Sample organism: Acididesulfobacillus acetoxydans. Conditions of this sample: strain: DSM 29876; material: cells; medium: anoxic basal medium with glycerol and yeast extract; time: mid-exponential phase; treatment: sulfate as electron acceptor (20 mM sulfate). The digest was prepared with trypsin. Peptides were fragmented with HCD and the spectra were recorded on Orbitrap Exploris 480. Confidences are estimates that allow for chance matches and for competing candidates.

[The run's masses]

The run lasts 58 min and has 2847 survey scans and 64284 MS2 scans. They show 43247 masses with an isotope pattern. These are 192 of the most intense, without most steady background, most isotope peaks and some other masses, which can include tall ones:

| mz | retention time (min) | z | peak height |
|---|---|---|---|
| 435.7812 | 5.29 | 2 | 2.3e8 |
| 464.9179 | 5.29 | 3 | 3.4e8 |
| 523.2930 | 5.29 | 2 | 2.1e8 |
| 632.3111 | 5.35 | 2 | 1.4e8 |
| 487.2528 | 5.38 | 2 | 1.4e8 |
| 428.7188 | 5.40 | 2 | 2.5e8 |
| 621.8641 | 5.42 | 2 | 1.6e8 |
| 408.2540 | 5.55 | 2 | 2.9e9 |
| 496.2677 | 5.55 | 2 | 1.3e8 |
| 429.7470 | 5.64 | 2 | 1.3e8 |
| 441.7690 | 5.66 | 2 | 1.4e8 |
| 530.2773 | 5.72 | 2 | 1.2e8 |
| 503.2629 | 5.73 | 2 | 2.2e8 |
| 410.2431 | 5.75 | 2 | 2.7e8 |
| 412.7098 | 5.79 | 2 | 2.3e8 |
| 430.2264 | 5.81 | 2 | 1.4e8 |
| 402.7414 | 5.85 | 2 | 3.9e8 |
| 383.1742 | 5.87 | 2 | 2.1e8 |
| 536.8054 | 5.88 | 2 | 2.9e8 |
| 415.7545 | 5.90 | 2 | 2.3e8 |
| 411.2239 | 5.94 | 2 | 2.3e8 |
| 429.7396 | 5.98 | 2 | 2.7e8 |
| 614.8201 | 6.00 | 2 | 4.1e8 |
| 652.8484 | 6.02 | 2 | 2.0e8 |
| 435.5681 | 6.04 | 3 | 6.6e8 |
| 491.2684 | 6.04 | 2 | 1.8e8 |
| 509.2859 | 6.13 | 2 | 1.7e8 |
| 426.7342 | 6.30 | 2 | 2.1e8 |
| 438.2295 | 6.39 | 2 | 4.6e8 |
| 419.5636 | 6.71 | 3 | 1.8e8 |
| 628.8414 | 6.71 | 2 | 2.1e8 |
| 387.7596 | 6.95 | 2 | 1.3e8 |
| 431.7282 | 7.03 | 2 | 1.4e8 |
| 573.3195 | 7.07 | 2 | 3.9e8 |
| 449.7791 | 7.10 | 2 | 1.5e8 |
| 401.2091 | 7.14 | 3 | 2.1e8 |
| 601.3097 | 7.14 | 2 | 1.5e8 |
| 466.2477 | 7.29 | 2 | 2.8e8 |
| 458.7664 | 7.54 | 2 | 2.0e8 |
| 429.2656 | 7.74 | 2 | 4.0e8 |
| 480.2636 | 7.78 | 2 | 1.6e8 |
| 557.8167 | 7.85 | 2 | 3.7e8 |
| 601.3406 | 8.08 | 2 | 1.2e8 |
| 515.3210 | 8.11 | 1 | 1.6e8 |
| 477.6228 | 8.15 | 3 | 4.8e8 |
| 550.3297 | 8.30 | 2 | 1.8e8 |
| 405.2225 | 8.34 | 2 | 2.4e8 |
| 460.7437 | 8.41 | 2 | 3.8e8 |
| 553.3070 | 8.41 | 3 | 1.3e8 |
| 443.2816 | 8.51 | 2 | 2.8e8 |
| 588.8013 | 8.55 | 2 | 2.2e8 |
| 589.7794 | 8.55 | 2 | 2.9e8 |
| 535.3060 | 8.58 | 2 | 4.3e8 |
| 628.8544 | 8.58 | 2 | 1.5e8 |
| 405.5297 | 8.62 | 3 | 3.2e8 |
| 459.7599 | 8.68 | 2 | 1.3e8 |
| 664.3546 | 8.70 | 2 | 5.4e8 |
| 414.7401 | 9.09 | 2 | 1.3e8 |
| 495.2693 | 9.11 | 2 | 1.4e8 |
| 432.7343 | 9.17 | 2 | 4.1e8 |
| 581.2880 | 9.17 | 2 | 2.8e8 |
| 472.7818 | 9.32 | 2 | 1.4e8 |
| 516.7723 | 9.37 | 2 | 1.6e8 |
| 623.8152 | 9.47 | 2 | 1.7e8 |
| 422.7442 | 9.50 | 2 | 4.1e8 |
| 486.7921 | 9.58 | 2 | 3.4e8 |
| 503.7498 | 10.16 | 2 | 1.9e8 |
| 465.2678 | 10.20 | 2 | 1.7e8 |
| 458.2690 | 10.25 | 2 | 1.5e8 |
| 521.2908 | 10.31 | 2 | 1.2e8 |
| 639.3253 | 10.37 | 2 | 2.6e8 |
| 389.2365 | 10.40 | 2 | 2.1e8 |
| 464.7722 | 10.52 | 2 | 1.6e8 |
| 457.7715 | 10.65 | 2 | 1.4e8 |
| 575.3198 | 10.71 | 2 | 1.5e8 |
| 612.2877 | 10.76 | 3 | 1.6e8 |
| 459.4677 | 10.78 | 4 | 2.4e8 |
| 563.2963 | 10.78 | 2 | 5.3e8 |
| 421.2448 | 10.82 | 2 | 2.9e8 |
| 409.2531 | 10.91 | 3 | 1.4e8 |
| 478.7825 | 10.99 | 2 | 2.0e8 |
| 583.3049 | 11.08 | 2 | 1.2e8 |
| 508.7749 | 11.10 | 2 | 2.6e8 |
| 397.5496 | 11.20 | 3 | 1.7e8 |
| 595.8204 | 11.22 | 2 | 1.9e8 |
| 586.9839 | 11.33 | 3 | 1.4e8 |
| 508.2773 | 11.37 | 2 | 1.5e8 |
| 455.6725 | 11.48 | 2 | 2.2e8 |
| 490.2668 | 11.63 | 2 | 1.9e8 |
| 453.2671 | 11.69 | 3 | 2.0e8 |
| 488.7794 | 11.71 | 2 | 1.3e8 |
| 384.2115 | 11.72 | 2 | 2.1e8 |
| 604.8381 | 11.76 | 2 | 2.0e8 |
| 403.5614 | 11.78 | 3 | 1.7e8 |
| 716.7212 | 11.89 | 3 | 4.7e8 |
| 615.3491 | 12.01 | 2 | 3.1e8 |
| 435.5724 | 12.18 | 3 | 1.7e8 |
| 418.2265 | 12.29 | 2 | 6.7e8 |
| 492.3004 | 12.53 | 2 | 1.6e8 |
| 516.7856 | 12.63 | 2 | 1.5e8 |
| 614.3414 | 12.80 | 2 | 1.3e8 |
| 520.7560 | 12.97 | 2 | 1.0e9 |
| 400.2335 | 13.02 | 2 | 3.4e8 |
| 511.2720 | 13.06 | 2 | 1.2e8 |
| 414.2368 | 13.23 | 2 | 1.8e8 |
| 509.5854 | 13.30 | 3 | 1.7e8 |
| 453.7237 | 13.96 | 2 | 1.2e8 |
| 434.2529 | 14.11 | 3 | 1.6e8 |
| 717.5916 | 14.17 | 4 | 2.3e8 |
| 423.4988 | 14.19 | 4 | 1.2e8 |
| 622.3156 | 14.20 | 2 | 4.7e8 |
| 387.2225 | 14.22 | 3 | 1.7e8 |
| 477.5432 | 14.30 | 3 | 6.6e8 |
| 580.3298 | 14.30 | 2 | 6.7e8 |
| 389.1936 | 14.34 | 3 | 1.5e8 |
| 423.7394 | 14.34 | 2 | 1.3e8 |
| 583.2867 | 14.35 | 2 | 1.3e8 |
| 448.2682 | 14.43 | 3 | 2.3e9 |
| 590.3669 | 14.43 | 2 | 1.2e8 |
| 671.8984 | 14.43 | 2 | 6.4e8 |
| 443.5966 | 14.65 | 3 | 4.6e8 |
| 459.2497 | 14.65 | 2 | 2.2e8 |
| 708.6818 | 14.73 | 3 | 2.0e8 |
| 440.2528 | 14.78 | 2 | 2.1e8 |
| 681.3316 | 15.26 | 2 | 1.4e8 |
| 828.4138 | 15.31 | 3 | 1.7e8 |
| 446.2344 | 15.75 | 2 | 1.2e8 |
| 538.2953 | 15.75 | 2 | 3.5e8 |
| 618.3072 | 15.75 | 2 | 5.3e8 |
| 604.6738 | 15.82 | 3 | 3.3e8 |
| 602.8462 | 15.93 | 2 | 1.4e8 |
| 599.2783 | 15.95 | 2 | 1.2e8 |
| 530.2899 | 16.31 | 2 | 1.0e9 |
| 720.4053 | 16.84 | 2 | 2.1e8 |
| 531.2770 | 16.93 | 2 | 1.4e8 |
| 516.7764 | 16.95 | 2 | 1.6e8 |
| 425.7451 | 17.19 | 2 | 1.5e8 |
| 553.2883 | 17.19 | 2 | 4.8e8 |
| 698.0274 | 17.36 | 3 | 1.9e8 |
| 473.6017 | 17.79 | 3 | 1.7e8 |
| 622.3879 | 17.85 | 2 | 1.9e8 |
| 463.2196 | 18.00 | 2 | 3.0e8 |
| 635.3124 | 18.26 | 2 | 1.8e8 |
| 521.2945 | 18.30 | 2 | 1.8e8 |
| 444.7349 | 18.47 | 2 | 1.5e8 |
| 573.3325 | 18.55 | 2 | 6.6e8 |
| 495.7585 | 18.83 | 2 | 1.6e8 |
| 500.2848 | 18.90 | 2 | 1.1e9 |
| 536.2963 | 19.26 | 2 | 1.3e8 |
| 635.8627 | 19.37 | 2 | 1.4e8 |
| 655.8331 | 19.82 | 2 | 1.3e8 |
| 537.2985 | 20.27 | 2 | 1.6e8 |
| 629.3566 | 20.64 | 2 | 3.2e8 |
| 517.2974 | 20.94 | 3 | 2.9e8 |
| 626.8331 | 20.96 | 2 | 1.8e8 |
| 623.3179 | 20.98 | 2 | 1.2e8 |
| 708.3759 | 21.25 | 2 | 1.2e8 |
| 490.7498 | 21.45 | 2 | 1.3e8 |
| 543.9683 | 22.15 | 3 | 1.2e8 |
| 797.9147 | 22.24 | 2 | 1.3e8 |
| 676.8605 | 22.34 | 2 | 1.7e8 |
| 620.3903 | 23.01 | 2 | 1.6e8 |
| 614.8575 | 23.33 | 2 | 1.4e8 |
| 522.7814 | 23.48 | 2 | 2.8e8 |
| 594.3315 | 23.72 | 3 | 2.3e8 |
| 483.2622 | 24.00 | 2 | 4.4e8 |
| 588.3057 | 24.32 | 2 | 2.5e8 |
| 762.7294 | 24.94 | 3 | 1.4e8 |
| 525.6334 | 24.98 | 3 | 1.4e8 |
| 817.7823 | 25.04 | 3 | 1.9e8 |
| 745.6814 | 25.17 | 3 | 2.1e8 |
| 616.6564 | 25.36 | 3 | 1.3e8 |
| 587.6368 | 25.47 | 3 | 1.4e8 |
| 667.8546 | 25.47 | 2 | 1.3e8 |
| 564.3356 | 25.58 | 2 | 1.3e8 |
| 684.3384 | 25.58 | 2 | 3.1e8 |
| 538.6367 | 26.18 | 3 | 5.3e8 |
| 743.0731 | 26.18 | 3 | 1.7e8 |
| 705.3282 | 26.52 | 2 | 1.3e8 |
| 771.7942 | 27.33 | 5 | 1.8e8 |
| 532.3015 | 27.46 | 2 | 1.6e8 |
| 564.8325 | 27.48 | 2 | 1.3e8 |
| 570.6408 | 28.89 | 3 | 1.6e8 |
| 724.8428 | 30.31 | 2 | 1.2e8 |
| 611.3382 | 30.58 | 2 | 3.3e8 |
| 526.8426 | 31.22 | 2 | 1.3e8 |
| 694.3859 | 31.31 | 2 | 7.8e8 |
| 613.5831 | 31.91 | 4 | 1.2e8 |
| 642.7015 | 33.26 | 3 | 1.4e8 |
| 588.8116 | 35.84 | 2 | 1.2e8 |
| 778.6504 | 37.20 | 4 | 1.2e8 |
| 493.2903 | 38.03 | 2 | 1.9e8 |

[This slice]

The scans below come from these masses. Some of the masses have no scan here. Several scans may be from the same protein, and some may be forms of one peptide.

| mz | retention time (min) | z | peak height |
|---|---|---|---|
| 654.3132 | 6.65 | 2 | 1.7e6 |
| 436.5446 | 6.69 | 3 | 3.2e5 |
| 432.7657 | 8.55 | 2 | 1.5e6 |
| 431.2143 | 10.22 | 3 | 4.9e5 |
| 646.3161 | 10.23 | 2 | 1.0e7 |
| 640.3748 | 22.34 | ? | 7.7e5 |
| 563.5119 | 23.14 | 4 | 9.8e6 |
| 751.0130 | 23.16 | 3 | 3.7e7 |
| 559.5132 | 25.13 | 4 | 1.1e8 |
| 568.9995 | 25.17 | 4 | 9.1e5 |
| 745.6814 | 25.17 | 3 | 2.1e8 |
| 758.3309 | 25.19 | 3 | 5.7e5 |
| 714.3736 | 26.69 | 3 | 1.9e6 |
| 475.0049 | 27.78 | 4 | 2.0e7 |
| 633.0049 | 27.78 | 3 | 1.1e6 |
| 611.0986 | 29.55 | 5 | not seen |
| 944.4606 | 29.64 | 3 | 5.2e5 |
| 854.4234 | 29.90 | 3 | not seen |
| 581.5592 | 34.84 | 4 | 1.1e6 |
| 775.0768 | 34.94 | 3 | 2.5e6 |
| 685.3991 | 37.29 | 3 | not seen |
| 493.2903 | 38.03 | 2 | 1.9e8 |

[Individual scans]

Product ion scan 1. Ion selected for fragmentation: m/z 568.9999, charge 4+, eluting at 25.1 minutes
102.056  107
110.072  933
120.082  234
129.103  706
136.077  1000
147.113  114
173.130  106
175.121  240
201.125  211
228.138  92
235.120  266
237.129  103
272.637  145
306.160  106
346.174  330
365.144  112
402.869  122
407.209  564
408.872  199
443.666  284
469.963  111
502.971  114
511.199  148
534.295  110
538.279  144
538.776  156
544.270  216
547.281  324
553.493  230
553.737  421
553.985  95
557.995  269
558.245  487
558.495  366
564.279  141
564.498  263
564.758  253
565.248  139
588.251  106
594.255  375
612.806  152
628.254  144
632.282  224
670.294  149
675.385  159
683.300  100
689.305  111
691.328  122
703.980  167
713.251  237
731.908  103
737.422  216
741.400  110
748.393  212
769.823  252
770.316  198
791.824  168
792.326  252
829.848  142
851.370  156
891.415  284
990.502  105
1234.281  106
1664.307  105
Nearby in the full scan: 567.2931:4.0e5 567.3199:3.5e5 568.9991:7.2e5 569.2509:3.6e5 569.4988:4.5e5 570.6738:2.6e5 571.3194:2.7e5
Peptide matches:
1. YTDLPEEYPHVAEFHTMR plus a calcium ion in place of two protons (+37.947 Da), site not determined [90%]
From: Sulfite reductase (NADPH) (DEACI_0668, A0A8S0W6P1)
Ions assigned:
Imm-Y 136.08
Imm-H 110.07
y3 407.21
y5²⁺ 346.17
y7 891.42
precursor-H2O⁴⁺ 564.50
b13²⁺ M+1 792.33
y1 175.12
Imm-F 120.08
y4 544.27
y10³⁺ 408.87
b13²⁺ 791.82
y17³⁺ 703.98
y10²⁺ 612.81
y16³⁺ 670.29
y4²⁺ 272.64
y9²⁺ 564.28
y5 691.33
y16⁴⁺ 502.97
Imm-E 102.06
y2 306.16
y8 990.50
a2 237.13

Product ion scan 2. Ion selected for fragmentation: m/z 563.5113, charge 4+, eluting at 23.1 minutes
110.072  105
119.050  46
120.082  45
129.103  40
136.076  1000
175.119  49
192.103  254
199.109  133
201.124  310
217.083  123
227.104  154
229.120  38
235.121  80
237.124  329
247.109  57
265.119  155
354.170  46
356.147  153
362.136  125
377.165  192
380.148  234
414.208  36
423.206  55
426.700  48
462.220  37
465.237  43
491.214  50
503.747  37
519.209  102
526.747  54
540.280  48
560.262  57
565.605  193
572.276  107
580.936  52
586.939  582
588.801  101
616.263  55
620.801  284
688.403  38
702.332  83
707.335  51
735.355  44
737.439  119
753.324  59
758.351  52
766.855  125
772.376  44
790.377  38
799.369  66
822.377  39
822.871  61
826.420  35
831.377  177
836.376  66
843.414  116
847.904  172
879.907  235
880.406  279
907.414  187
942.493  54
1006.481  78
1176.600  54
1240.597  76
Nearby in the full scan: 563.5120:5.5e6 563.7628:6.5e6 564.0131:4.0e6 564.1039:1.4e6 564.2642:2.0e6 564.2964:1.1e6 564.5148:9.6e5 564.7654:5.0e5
Peptide matches:
1. YTDLPEEYPHVAEFHTM(ox)R [99%]
From: Sulfite reductase (NADPH) (DEACI_0668, A0A8S0W6P1)
Ions assigned:
Imm-Y 136.08
y14³⁺ 586.94
a2 237.12
internal-DL-CO 201.12
y10²⁺ 620.80
y14²⁺ M+1 880.41
y14²⁺ 879.91
b3 380.15
y7 907.41
y13²⁺ 831.38
y14-CH4SO²⁺ 847.90
b2 265.12
internal-PE 227.10
internal-PEE 356.15
internal-PE-CO 199.11
y12²⁺ 766.86
b3-H2O 362.14
internal-TD 217.08
y7-CH4SO 843.41
y9²⁺ 572.28
Imm-H 110.07
internal-PEEY 519.21
y10-CH4SO²⁺ 588.80
y11²⁺ 702.33
internal-PH 235.12
y8 1006.48
y10 1240.60
y6 836.38
y13-NH3²⁺ 822.87
internal-PEEYPH 753.32
b2-H2O 247.11
y4 560.26
y3 423.21
internal-PEEYP 616.26
y10-CH4SO 1176.60
y12-NH3²⁺ 758.35
y5 707.34
y1 175.12
y9-CH4SO²⁺ 540.28
y5²⁺ 354.17
Imm-F 120.08
y6-CH4SO 772.38
y13-H2O²⁺ 822.38
internal-DL 229.12
y8²⁺ 503.75
y10³⁺ 414.21

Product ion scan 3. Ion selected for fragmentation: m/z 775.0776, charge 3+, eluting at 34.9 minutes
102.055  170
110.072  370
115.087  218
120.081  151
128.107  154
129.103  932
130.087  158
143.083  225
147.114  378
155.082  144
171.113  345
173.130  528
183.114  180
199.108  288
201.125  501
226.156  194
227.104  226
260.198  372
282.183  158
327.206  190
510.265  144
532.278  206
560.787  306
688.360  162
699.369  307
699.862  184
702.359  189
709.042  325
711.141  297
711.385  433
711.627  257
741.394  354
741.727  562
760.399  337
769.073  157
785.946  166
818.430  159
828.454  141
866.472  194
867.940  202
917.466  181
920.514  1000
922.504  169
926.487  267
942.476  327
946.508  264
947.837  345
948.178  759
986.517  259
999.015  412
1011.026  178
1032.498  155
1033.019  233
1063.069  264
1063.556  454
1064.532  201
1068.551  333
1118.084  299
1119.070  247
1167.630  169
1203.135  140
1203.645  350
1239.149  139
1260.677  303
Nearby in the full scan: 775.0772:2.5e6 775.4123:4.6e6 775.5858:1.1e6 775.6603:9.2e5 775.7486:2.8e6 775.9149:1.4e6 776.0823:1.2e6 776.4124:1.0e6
Peptide matches:
1. TPKLDELEHGPWPSFVTEIK [99%]
From: Sulfite reductase (NADPH) (DEACI_0668, A0A8S0W6P1)
Ions assigned:
y8 920.51
y1-H2O 129.10
y19³⁺ M+1 741.73
b9 1063.56
y17²⁺ 999.02
y1 147.11
y2 260.20
Imm-H 110.07
y19³⁺ 741.39
y10 1203.65
a2 171.11
y16²⁺ 942.48
y18³⁺ 709.04
y12²⁺ 699.37
b10²⁺ 560.79
y11 1260.68
b2 199.11
b8 926.49
y18²⁺ 1063.07
b9²⁺ 532.28
b15²⁺ 867.94
b3 327.21
b12²⁺ 702.36
b16²⁺ 917.47
Imm-E 102.06
y1-NH3 130.09
precursor-H2O³⁺ 769.07
b18²⁺ 1032.50
Imm-F 120.08

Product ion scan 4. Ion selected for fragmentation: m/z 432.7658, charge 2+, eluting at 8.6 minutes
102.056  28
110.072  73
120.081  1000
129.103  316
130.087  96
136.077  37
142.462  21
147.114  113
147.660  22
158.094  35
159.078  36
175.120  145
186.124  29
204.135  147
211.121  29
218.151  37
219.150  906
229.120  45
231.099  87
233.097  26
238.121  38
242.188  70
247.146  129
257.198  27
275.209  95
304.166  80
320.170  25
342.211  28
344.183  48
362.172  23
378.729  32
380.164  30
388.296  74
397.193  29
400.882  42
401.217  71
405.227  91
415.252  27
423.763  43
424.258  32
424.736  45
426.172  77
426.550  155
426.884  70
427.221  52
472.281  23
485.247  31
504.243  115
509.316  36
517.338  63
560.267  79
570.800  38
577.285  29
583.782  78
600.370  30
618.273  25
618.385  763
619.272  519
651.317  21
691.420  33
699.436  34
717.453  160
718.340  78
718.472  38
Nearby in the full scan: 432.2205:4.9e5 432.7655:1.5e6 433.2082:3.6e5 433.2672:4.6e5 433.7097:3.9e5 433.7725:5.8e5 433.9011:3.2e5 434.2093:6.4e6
Peptide matches:
1. FVTEIKK [99%]
From: Sulfite reductase (NADPH) (DEACI_0668, A0A8S0W6P1)
Ions assigned:
Imm-F 120.08
a2 219.15
y5 618.39
y1-H2O 129.10
y6 717.45
b2 247.15
y1 147.11
y1-NH3 130.09
y2 275.21
internal-TE 231.10
y3 388.30
internal-IK 242.19
y4 517.34
internal-TEI 344.18
precursor-H2O²⁺ 423.76
y6-H2O 699.44
precursor-NH3²⁺ 424.26
y5-H2O 600.37
Imm-E 102.06
y2-H2O 257.20
internal-TEIK 472.28

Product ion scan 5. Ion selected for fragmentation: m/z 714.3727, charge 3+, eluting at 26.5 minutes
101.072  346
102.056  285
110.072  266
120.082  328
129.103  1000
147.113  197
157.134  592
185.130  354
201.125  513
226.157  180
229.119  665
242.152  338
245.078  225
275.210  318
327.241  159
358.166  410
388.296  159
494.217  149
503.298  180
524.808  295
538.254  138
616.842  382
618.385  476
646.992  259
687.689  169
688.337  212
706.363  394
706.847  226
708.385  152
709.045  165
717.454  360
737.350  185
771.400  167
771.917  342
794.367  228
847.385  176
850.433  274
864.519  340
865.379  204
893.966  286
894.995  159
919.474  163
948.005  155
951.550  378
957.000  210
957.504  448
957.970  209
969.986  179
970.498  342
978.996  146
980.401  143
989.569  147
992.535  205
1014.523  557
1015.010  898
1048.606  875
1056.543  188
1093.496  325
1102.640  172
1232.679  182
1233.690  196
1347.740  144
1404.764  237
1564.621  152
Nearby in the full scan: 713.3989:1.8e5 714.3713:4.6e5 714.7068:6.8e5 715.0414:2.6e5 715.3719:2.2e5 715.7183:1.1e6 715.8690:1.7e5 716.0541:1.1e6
Relative to scan 4, the neutral mass is about 1276.58 Da heavier. The peaks in common include scan 4's y1, y2, y3, y5 and y6.
Peptide matches:
1. LDELEHGPW(ox)PSFVTEIKK [70%]
2. anything else [30%]
From: Sulfite reductase (NADPH) (DEACI_0668, A0A8S0W6P1), if the peptide is right
Ions assigned:
y1-H2O 129.10
y9 1048.61
b2 229.12
y17²⁺ 1014.52
a2 201.13
y5 618.39
y16²⁺ M+1 957.50
b3 358.17
y10-H2O²⁺ 616.84
y8 951.55
y6 717.45
y7 864.52
Imm-F 120.08
b9 1093.50
y2 275.21
y9²⁺ 524.81
Imm-E 102.06
Imm-H 110.07
y12 1404.76
b7 794.37
internal-DE 245.08
y16²⁺ 957.00
y1 147.11
y10-H2O M+1 1233.69
b6 737.35
y10-H2O 1232.68
y13²⁺ 771.40
y3 388.30
y16-H2O²⁺ 948.01
internal-HGPW(ox) 494.22
y11 1347.74
b9-H2O²⁺ 538.25

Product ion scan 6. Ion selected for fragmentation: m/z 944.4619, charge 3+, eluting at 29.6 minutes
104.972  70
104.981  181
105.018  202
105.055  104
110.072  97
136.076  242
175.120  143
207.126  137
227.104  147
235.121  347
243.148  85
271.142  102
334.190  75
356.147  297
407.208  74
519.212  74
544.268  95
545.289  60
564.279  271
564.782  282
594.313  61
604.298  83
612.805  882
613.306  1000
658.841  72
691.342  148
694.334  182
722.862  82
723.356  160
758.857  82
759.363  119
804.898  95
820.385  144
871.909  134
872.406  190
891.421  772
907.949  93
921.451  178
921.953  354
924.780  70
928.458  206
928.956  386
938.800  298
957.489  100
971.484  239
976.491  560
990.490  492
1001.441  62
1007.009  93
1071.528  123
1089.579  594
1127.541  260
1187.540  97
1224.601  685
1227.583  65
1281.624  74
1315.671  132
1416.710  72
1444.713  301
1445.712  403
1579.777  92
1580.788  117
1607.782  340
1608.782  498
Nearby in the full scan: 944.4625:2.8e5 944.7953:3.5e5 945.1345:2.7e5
Compared with scan 1, the neutral mass is about 558.39 Da heavier. Shared peaks include scan 1's y1, y3, y4, y5, y7, y8, y9²⁺ and y10²⁺.
Peptide matches:
1. GGGVIGRYTDLPEEYPHVAEFHTMR [99%]
From: Sulfite reductase (NADPH) (DEACI_0668, A0A8S0W6P1)
Ions assigned:
y10²⁺ M+1 613.31
y10²⁺ 612.81
y7 891.42
y10 1224.60
b11 1089.58
b10 976.49
b15 M+1 1608.78
y8 990.49
b14 M+1 1445.71
y15²⁺ M+1 928.96
b17²⁺ M+1 921.95
internal-PH 235.12
b15 1607.78
b14 1444.71
precursor-NH3³⁺ 938.80
internal-PEE 356.15
y9²⁺ M+1 564.78
y9²⁺ 564.28
y9 1127.54
Imm-Y 136.08
y15²⁺ 928.46
y14²⁺ M+1 872.41
y11²⁺ 694.33
b17²⁺ 921.45
y5 691.34
internal-PE 227.10
y6 820.39
y1 175.12
internal-PH-CO 207.13
y14²⁺ 871.91
b13 1315.67
y12²⁺ M+1 759.36
a15 M+1 1580.79
b4 271.14
Imm-H 110.07
y4 544.27
a15 1579.78
a4 243.15
y10-NH3²⁺ 604.30
b14²⁺ 722.86
y12²⁺ 758.86
internal-PHV 334.19
internal-PEEY 519.21
y3 407.21
b11²⁺ 545.29

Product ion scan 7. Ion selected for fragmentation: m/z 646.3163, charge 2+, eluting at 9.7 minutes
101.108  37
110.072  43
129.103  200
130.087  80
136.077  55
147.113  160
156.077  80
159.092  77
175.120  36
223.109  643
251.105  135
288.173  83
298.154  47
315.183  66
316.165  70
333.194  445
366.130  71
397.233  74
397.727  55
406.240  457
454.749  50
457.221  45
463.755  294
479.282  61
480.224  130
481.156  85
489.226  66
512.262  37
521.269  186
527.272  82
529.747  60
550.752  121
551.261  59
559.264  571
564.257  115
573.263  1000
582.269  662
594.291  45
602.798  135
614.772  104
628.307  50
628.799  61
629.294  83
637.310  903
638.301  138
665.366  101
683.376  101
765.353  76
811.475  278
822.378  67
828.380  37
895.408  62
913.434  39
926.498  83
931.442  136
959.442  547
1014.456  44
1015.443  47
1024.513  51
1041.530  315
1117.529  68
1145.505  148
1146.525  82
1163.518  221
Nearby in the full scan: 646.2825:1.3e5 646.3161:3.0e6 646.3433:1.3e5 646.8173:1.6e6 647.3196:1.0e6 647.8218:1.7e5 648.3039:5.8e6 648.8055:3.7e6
Peptide matches:
1. SYDDKRGHWK [99%]
From: Sulfite reductase (NADPH) (DEACI_0668, A0A8S0W6P1)
Ions assigned:
b9²⁺ 573.26
precursor-H2O²⁺ 637.31
a2 223.11
b8 959.44
y6²⁺ 406.24
y2 333.19
y8 1041.53
y7²⁺ 463.76
y6 811.48
y1-H2O 129.10
y8²⁺ 521.27
y1 147.11
b9 1145.51
a8 931.44
b2 251.11
y9²⁺ 602.80
b8²⁺ 480.22
b9-H2O²⁺ 564.26
y5 683.38
b4 481.16
y7 926.50
y4 527.27
y1-NH3 130.09
Imm-W 159.09
b6 765.35
b3 366.13
y2-NH3 316.17
a9 1117.53
b7 822.38
y2-H2O 315.18
Imm-Y 136.08
y6-NH3²⁺ 397.73
y8-NH3 1024.51
y7-H2O²⁺ 454.75
y9-NH3²⁺ 594.29
Imm-H 110.07
Imm-K 101.11
y8-H2O²⁺ 512.26

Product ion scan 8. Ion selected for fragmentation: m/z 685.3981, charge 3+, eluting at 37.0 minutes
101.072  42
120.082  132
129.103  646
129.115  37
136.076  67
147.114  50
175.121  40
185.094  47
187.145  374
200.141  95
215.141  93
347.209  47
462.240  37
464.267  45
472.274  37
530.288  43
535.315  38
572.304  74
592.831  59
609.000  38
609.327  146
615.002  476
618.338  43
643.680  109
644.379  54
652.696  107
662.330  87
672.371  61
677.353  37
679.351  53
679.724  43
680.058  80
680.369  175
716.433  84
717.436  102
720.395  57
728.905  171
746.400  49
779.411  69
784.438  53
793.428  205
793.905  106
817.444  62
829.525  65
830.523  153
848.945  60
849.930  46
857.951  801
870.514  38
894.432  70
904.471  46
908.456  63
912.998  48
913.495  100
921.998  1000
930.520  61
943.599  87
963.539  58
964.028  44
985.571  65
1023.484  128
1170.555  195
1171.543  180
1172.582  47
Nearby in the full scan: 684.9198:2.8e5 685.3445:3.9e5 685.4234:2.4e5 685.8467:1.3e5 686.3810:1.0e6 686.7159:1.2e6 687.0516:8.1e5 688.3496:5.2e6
Peptide matches:
1. KAAIRNESAKDLLNLLER [90%]
From: Sulfite reductase (NADPH) (DEACI_0668, A0A8S0W6P1)
Ions assigned:
b2 200.14
precursor-NH3³⁺ M+1 680.06
y8 985.57
b11²⁺ 592.83
y17²⁺ 963.54
y5 644.38
precursor-NH3³⁺ 679.72
y1 175.12
b10²⁺ 535.32
Imm-R 129.12
Likely interfering peptide: AKFDETVDAAFR [z=2] - b3 347.21, b4 462.24, y4 464.27, y7 779.41, y8 908.46, y9 1023.48, y10 1170.56

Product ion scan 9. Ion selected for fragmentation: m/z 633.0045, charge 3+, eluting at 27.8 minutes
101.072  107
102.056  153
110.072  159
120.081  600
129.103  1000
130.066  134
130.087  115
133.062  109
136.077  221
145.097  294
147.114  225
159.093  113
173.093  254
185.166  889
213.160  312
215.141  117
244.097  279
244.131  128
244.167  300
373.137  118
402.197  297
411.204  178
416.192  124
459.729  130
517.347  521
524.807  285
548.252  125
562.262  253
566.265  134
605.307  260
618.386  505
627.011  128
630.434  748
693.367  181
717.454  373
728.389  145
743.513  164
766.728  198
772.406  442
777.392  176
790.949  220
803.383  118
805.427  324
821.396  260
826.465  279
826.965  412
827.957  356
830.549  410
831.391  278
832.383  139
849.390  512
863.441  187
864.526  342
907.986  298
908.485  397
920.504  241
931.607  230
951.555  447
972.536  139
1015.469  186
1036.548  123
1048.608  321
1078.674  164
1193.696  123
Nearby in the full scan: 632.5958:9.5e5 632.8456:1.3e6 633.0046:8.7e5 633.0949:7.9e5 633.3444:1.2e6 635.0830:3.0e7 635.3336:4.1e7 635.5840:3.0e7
Against scan 4, the neutral mass is about 1032.47 Da heavier. The peaks in common include that scan's y1, y5 and y6.
Peptide matches:
1. ELEHGPWPSFVTEIKK [90%]
From: Sulfite reductase (NADPH) (DEACI_0668, A0A8S0W6P1)
Ions assigned:
y1-H2O 129.10
Imm-F 120.08
b7 849.39
y5 618.39
y8 951.56
y6 717.45
y7 864.53
y9 1048.61
y9²⁺ 524.81
b7-H2O 831.39
a7 821.40
y1 147.11
b9-H2O 1015.47
Imm-H 110.07
a1 102.06
b5 566.27
b5-H2O 548.25
b7-H2O²⁺ 416.19
a2 215.14
y1-NH3 130.09
Imm-W 159.09

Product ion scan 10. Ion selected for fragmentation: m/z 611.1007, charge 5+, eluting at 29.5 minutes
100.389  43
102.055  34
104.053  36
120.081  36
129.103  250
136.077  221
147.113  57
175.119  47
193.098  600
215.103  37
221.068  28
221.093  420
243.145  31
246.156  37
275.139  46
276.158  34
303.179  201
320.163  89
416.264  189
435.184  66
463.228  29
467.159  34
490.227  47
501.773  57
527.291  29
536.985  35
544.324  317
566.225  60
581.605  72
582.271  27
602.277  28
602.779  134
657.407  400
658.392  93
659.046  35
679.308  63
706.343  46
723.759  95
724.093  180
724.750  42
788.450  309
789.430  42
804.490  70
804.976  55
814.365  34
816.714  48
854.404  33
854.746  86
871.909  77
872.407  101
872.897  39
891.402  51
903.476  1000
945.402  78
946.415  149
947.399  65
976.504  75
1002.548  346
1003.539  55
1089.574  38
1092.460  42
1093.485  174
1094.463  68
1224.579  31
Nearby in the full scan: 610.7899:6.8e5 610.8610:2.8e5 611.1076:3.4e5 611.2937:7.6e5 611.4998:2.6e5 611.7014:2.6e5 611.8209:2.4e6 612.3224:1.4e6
Relative to scan 6, the neutral mass is about 220.10 Da heavier. Shared peaks include scan 6's y1, y7, y10 and y14²⁺.
Peptide matches:
1. GYGGGVIGRYTDLPEEYPHVAEFHTMR [90%]
From: Sulfite reductase (NADPH) (DEACI_0668, A0A8S0W6P1)
Ions assigned:
a2 193.10
b2 221.09
Imm-Y 136.08
y14²⁺ M+1 872.41
y21³⁺ M+1 854.75
y14²⁺ 871.91
y14³⁺ 581.61
y7 891.40
y20³⁺ 816.71
y1 175.12
Imm-M 104.05
Imm-F 120.08
y13-H2O²⁺ 814.37
Imm-E 102.06
y21³⁺ 854.40
y10 1224.58
y11³⁺ 463.23
Likely interfering peptide: GYVDMLQIGAR [z=2] - y2 246.16, y3 303.18, b3 320.16, y4 416.26, y5 544.32, b5 566.23, y6 657.41, b6 679.31, y7 788.45, y8 903.48, y9 1002.55

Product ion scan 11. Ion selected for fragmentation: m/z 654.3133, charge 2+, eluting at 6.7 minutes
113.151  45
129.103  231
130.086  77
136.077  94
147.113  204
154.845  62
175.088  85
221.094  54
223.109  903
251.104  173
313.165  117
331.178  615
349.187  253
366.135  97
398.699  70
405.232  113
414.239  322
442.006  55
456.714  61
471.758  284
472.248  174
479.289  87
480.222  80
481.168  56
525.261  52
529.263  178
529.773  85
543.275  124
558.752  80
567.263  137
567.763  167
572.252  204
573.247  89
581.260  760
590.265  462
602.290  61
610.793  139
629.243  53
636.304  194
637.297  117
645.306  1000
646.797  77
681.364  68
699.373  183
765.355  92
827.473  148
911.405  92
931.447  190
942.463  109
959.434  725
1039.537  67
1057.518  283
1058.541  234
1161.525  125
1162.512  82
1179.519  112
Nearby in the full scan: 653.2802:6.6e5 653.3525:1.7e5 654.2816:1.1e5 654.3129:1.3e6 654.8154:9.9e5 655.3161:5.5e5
Against scan 7, this peptide measures about 15.99 Da heavier. Shared peaks include that scan's b2, b3, b6, b8, b8²⁺ and y1. Shifted by that mass, divided by the ion's charge: that scan's b9 to 1161.53, b9²⁺ to 581.26, y2 to 349.19, y4 to 543.28, y5 to 699.37.
Peptide matches:
1. SYDDKRGHW(ox)K [90%]
From: Sulfite reductase (NADPH) (DEACI_0668, A0A8S0W6P1)
Ions assigned:
precursor-H2O²⁺ 645.31
a2 223.11
b9²⁺ 581.26
b8 959.43
y2-H2O 331.18
y6²⁺ 414.24
y7²⁺ 471.76
y8 1057.52
y2 349.19
y1-H2O 129.10
y1 147.11
b9-H2O²⁺ 572.25
a8 931.45
y5 699.37
y8²⁺ 529.26
b2 251.10
y6 827.47
y9²⁺ 610.79
b9 1161.53
y4 543.28
b3 366.14
Imm-Y 136.08
b6 765.36
internal-KRGH 479.29
b8²⁺ 480.22
y1-NH3 130.09
y9-NH3²⁺ 602.29
y4-H2O 525.26

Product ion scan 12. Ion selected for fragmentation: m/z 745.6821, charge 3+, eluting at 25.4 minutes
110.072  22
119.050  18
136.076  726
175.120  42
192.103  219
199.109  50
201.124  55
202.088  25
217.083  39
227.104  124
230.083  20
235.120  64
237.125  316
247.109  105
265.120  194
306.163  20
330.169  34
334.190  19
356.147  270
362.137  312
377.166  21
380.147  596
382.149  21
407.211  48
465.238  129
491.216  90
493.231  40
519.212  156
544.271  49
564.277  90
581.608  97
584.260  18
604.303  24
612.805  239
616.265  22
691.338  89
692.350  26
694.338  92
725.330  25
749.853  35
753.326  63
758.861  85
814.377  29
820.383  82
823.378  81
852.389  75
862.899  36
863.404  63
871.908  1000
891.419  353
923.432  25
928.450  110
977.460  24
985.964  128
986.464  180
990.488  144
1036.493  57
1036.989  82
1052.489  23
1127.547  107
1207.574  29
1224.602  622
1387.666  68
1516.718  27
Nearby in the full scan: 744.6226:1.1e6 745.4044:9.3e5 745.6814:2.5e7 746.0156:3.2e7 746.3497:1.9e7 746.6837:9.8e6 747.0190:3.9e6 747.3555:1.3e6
Relative to scan 2, the neutral mass is about 15.99 Da lighter. The peaks in common include that scan's b2, b3 and y1. Shifted by that mass: scan 2's y3 to 407.21, y4 to 544.27, y5 to 691.34, y6 to 820.38, y7 to 891.42.
Peptide matches:
1. YTDLPEEYPHVAEFHTMR [99%]
From: Sulfite reductase (NADPH) (DEACI_0668, A0A8S0W6P1)
Ions assigned:
y14²⁺ 871.91
Imm-Y 136.08
y10 1224.60
b3 380.15
y7 891.42
a2 237.13
b3-H2O 362.14
internal-PEE 356.15
y10²⁺ 612.81
b2 265.12
y16²⁺ M+1 986.46
internal-PEEY 519.21
y8 990.49
a4 465.24
y16²⁺ 985.96
internal-PE 227.10
y15²⁺ 928.45
y9 1127.55
b2-H2O 247.11
y11²⁺ 694.34
y9²⁺ 564.28
y5 691.34
y12²⁺ 758.86
y17²⁺ M+1 1036.99
y6 820.38
y13²⁺ 823.38
y11 1387.67
internal-PH 235.12
y14-H2O²⁺ M+1 863.40
internal-PEEYPH 753.33
y17²⁺ 1036.49
internal-PE-CO 199.11
y4 544.27
y3 407.21
y1 175.12
b4 493.23
internal-TD 217.08
y14-H2O²⁺ 862.90
y12-H2O²⁺ 749.85
internal-TDL 330.17
y13-H2O²⁺ 814.38
y10-NH3 1207.57
y12 1516.72
y16-NH3²⁺ 977.46
internal-PEEYP 616.27
Imm-H 110.07
y2 306.16
internal-PHV 334.19

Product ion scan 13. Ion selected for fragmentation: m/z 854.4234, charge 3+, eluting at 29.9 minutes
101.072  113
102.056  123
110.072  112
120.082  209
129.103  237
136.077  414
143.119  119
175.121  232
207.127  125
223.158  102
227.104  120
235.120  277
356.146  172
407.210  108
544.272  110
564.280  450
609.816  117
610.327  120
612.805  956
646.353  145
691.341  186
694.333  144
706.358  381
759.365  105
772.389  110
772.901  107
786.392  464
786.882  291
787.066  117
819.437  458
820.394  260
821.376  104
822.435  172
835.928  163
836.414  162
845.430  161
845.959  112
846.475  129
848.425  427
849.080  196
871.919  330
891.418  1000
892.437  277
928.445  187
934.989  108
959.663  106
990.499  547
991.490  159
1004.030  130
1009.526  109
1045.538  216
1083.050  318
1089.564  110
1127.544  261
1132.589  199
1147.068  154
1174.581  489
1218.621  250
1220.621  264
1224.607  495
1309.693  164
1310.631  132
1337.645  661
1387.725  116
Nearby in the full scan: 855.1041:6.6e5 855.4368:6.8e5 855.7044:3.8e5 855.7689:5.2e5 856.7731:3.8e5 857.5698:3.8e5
Against scan 6, this peptide measures about 270.12 Da lighter. Recurring here: that scan's y8, y9, y9²⁺, y10, y10²⁺, y11²⁺, y14²⁺ and y15²⁺. Moved by the same mass, divided by the ion's charge: scan 6's b13 to 1045.54 (b9 here), b14 to 1174.58 (b10 here), b15 to 1337.65 (b11 here), b17²⁺ to 786.39 (b13²⁺ here).
Peptide matches:
1. IGRYTDLPEEYPHVAEFHTMR [99%]
From: Sulfite reductase (NADPH) (DEACI_0668, A0A8S0W6P1)
Ions assigned:
y7 891.42
y10²⁺ 612.81
b11 1337.65
y8 990.50
y10 1224.61
b10 1174.58
b13²⁺ 786.39
b7 819.44
y9²⁺ 564.28
precursor-H2O³⁺ 848.43
Imm-Y 136.08
b6 706.36
y14²⁺ 871.92
internal-PH 235.12
y9 1127.54
y6 820.39
y1 175.12
b9 1045.54
Imm-F 120.08
y15²⁺ 928.45
y5 691.34
internal-PEE 356.15
b14²⁺ 835.93
y11²⁺ 694.33
internal-PH-CO 207.13
Imm-E 102.06
internal-PE 227.10
a2 143.12
Imm-H 110.07
y4 544.27
y3 407.21

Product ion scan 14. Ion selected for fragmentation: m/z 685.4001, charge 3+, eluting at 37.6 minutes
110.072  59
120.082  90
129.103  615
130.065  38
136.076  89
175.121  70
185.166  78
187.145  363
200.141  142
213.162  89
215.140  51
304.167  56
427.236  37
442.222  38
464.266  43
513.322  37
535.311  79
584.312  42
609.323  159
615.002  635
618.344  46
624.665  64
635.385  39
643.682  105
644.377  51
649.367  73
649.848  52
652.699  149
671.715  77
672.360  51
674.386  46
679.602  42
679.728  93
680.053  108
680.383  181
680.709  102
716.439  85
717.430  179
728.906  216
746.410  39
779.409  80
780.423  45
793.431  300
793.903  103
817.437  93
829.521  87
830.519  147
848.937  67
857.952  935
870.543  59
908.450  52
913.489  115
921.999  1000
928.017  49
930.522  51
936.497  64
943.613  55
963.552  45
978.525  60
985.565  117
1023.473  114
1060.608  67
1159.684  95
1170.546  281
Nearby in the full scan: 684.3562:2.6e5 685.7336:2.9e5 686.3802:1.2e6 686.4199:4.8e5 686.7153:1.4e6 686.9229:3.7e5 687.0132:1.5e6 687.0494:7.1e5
Same precursor as scan 8. The peaks in common include scan 8's b2, b10²⁺, y1, y5, y8 and y17²⁺.
Peptide matches:
1. KAAIRNESAKDLLNLLER [90%]
From: Sulfite reductase (NADPH) (DEACI_0668, A0A8S0W6P1)
Ions assigned:
b2 200.14
y8 985.57
precursor-NH3³⁺ 679.73
b10²⁺ 535.31
b12²⁺ 649.37
y1 175.12
y7 870.54
y2 304.17
y5 644.38
y16²⁺ 928.02
y17²⁺ 963.55
b11-NH3²⁺ 584.31
b8-NH3²⁺ 427.24
Likely interfering peptide: AKFDETVDAAFR [z=2] - y4 464.27, y7 779.41, y8 908.45, y9 1023.47, y10 1170.55

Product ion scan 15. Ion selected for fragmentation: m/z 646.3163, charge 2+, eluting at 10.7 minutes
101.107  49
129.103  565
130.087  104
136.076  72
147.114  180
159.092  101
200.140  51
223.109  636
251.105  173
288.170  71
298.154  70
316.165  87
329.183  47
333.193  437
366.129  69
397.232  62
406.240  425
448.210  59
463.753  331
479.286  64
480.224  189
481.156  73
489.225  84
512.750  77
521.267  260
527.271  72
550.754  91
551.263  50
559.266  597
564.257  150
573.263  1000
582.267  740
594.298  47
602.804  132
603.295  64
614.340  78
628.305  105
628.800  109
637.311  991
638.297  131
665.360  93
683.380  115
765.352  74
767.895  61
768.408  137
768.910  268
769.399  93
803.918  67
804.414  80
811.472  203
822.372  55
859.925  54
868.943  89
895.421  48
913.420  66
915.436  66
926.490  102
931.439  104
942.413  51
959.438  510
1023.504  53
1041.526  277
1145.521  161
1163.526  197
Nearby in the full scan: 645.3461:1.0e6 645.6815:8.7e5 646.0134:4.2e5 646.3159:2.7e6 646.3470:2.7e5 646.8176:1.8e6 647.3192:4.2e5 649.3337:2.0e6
The same precursor as scan 7. Shared peaks include that scan's y5, y6, y6²⁺, y7, y7²⁺, y8, y8²⁺ and y9²⁺.
Peptide matches:
1. SYDDKRGHWK [99%]
From: Sulfite reductase (NADPH) (DEACI_0668, A0A8S0W6P1)
Ions assigned:
b9²⁺ 573.26
precursor-H2O²⁺ 637.31
a2 223.11
y1-H2O 129.10
b8 959.44
y2 333.19
y6²⁺ 406.24
y7²⁺ 463.75
y8 1041.53
y8²⁺ 521.27
y6 811.47
b8²⁺ 480.22
y1 147.11
b2 251.11
b9 1145.52
b9-H2O²⁺ 564.26
y9²⁺ 602.80
y5 683.38
y1-NH3 130.09
a8 931.44
y7 926.49
Imm-W 159.09
y2-NH3 316.17
y8-NH3²⁺ 512.75
b6 765.35
b4 481.16
Imm-Y 136.08
y4 527.27
b3 366.13
internal-KRGH 479.29
b7 822.37
y8-H2O 1023.50
b8-NH3 942.41
Imm-K 101.11

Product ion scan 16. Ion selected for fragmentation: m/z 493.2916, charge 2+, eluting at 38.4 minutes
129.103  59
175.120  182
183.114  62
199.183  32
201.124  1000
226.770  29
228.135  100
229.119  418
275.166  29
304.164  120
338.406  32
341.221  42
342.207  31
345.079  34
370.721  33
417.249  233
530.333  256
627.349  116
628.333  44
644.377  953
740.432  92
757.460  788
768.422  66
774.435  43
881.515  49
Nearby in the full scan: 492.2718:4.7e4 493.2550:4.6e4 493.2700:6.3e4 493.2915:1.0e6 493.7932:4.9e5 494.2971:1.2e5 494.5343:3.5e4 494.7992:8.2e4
Relative to scan 14, this peptide measures about 1068.61 Da lighter. Recurring here: that scan's y1, y2 and y5.
Peptide matches:
1. DLLNLLER [99%]
From: Sulfite reductase (NADPH) (DEACI_0668, A0A8S0W6P1)
Ions assigned:
a2 201.12
y5 644.38
y6 757.46
b2 229.12
y4 530.33
y3 417.25
y1 175.12
y2 304.16
y5-NH3 627.35
internal-LN 228.14
y6-NH3 740.43
internal-LLN 341.22
y6-NH3²⁺ 370.72
b3 342.21

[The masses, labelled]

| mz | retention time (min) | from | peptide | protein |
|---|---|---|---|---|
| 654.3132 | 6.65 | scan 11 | SYDDKRGHW(ox)K | Sulfite reductase (NADPH) (A0A8S0W6P1) |
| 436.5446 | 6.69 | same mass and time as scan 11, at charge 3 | SYDDKRGHW(ox)K | Sulfite reductase (NADPH) (A0A8S0W6P1) |
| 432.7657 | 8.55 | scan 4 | FVTEIKK | Sulfite reductase (NADPH) (A0A8S0W6P1) |
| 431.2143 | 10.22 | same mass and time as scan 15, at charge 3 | SYDDKRGHWK | Sulfite reductase (NADPH) (A0A8S0W6P1) |
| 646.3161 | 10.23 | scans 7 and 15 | SYDDKRGHWK | Sulfite reductase (NADPH) (A0A8S0W6P1) |
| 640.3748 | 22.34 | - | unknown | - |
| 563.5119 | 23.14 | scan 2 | YTDLPEEYPHVAEFHTM(ox)R | Sulfite reductase (NADPH) (A0A8S0W6P1) |
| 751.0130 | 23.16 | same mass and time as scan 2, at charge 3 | YTDLPEEYPHVAEFHTM(ox)R | Sulfite reductase (NADPH) (A0A8S0W6P1) |
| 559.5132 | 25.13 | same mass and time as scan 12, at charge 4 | YTDLPEEYPHVAEFHTMR | Sulfite reductase (NADPH) (A0A8S0W6P1) |
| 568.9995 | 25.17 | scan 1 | YTDLPEEYPHVAEFHTMR and a calcium ion in place of two protons (+37.947 Da), position not fixed by the fragments | Sulfite reductase (NADPH) (A0A8S0W6P1) |
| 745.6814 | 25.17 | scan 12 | YTDLPEEYPHVAEFHTMR | Sulfite reductase (NADPH) (A0A8S0W6P1) |
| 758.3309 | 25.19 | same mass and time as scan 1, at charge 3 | YTDLPEEYPHVAEFHTMR with a calcium ion in place of two protons (+37.947 Da) (unlocalised) | Sulfite reductase (NADPH) (A0A8S0W6P1) |
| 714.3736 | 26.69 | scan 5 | LDELEHGPW(ox)PSFVTEIKK (uncertain) | Sulfite reductase (NADPH) (A0A8S0W6P1), if the peptide is right |
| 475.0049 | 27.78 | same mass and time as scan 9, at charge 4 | ELEHGPWPSFVTEIKK | Sulfite reductase (NADPH) (A0A8S0W6P1) |
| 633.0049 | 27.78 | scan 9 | ELEHGPWPSFVTEIKK | Sulfite reductase (NADPH) (A0A8S0W6P1) |
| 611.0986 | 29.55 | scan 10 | GYGGGVIGRYTDLPEEYPHVAEFHTMR | Sulfite reductase (NADPH) (A0A8S0W6P1) |
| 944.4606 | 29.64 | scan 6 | GGGVIGRYTDLPEEYPHVAEFHTMR | Sulfite reductase (NADPH) (A0A8S0W6P1) |
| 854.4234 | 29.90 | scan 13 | IGRYTDLPEEYPHVAEFHTMR | Sulfite reductase (NADPH) (A0A8S0W6P1) |
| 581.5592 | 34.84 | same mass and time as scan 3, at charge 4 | TPKLDELEHGPWPSFVTEIK | Sulfite reductase (NADPH) (A0A8S0W6P1) |
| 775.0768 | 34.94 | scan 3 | TPKLDELEHGPWPSFVTEIK | Sulfite reductase (NADPH) (A0A8S0W6P1) |
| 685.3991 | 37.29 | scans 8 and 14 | KAAIRNESAKDLLNLLER | Sulfite reductase (NADPH) (A0A8S0W6P1) |
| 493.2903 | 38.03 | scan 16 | DLLNLLER | Sulfite reductase (NADPH) (A0A8S0W6P1) |

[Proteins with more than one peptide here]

- Scans 1, 2, 3, 4, 6, 7, 8, 9, 10, 11, 12, 13, 14, 15 and 16: 10 peptides of Sulfite reductase (NADPH) (DEACI_0668, A0A8S0W6P1). These scans cover residues 6-53 and 62-88 of its 395 residues. Scan 5 may belong here too.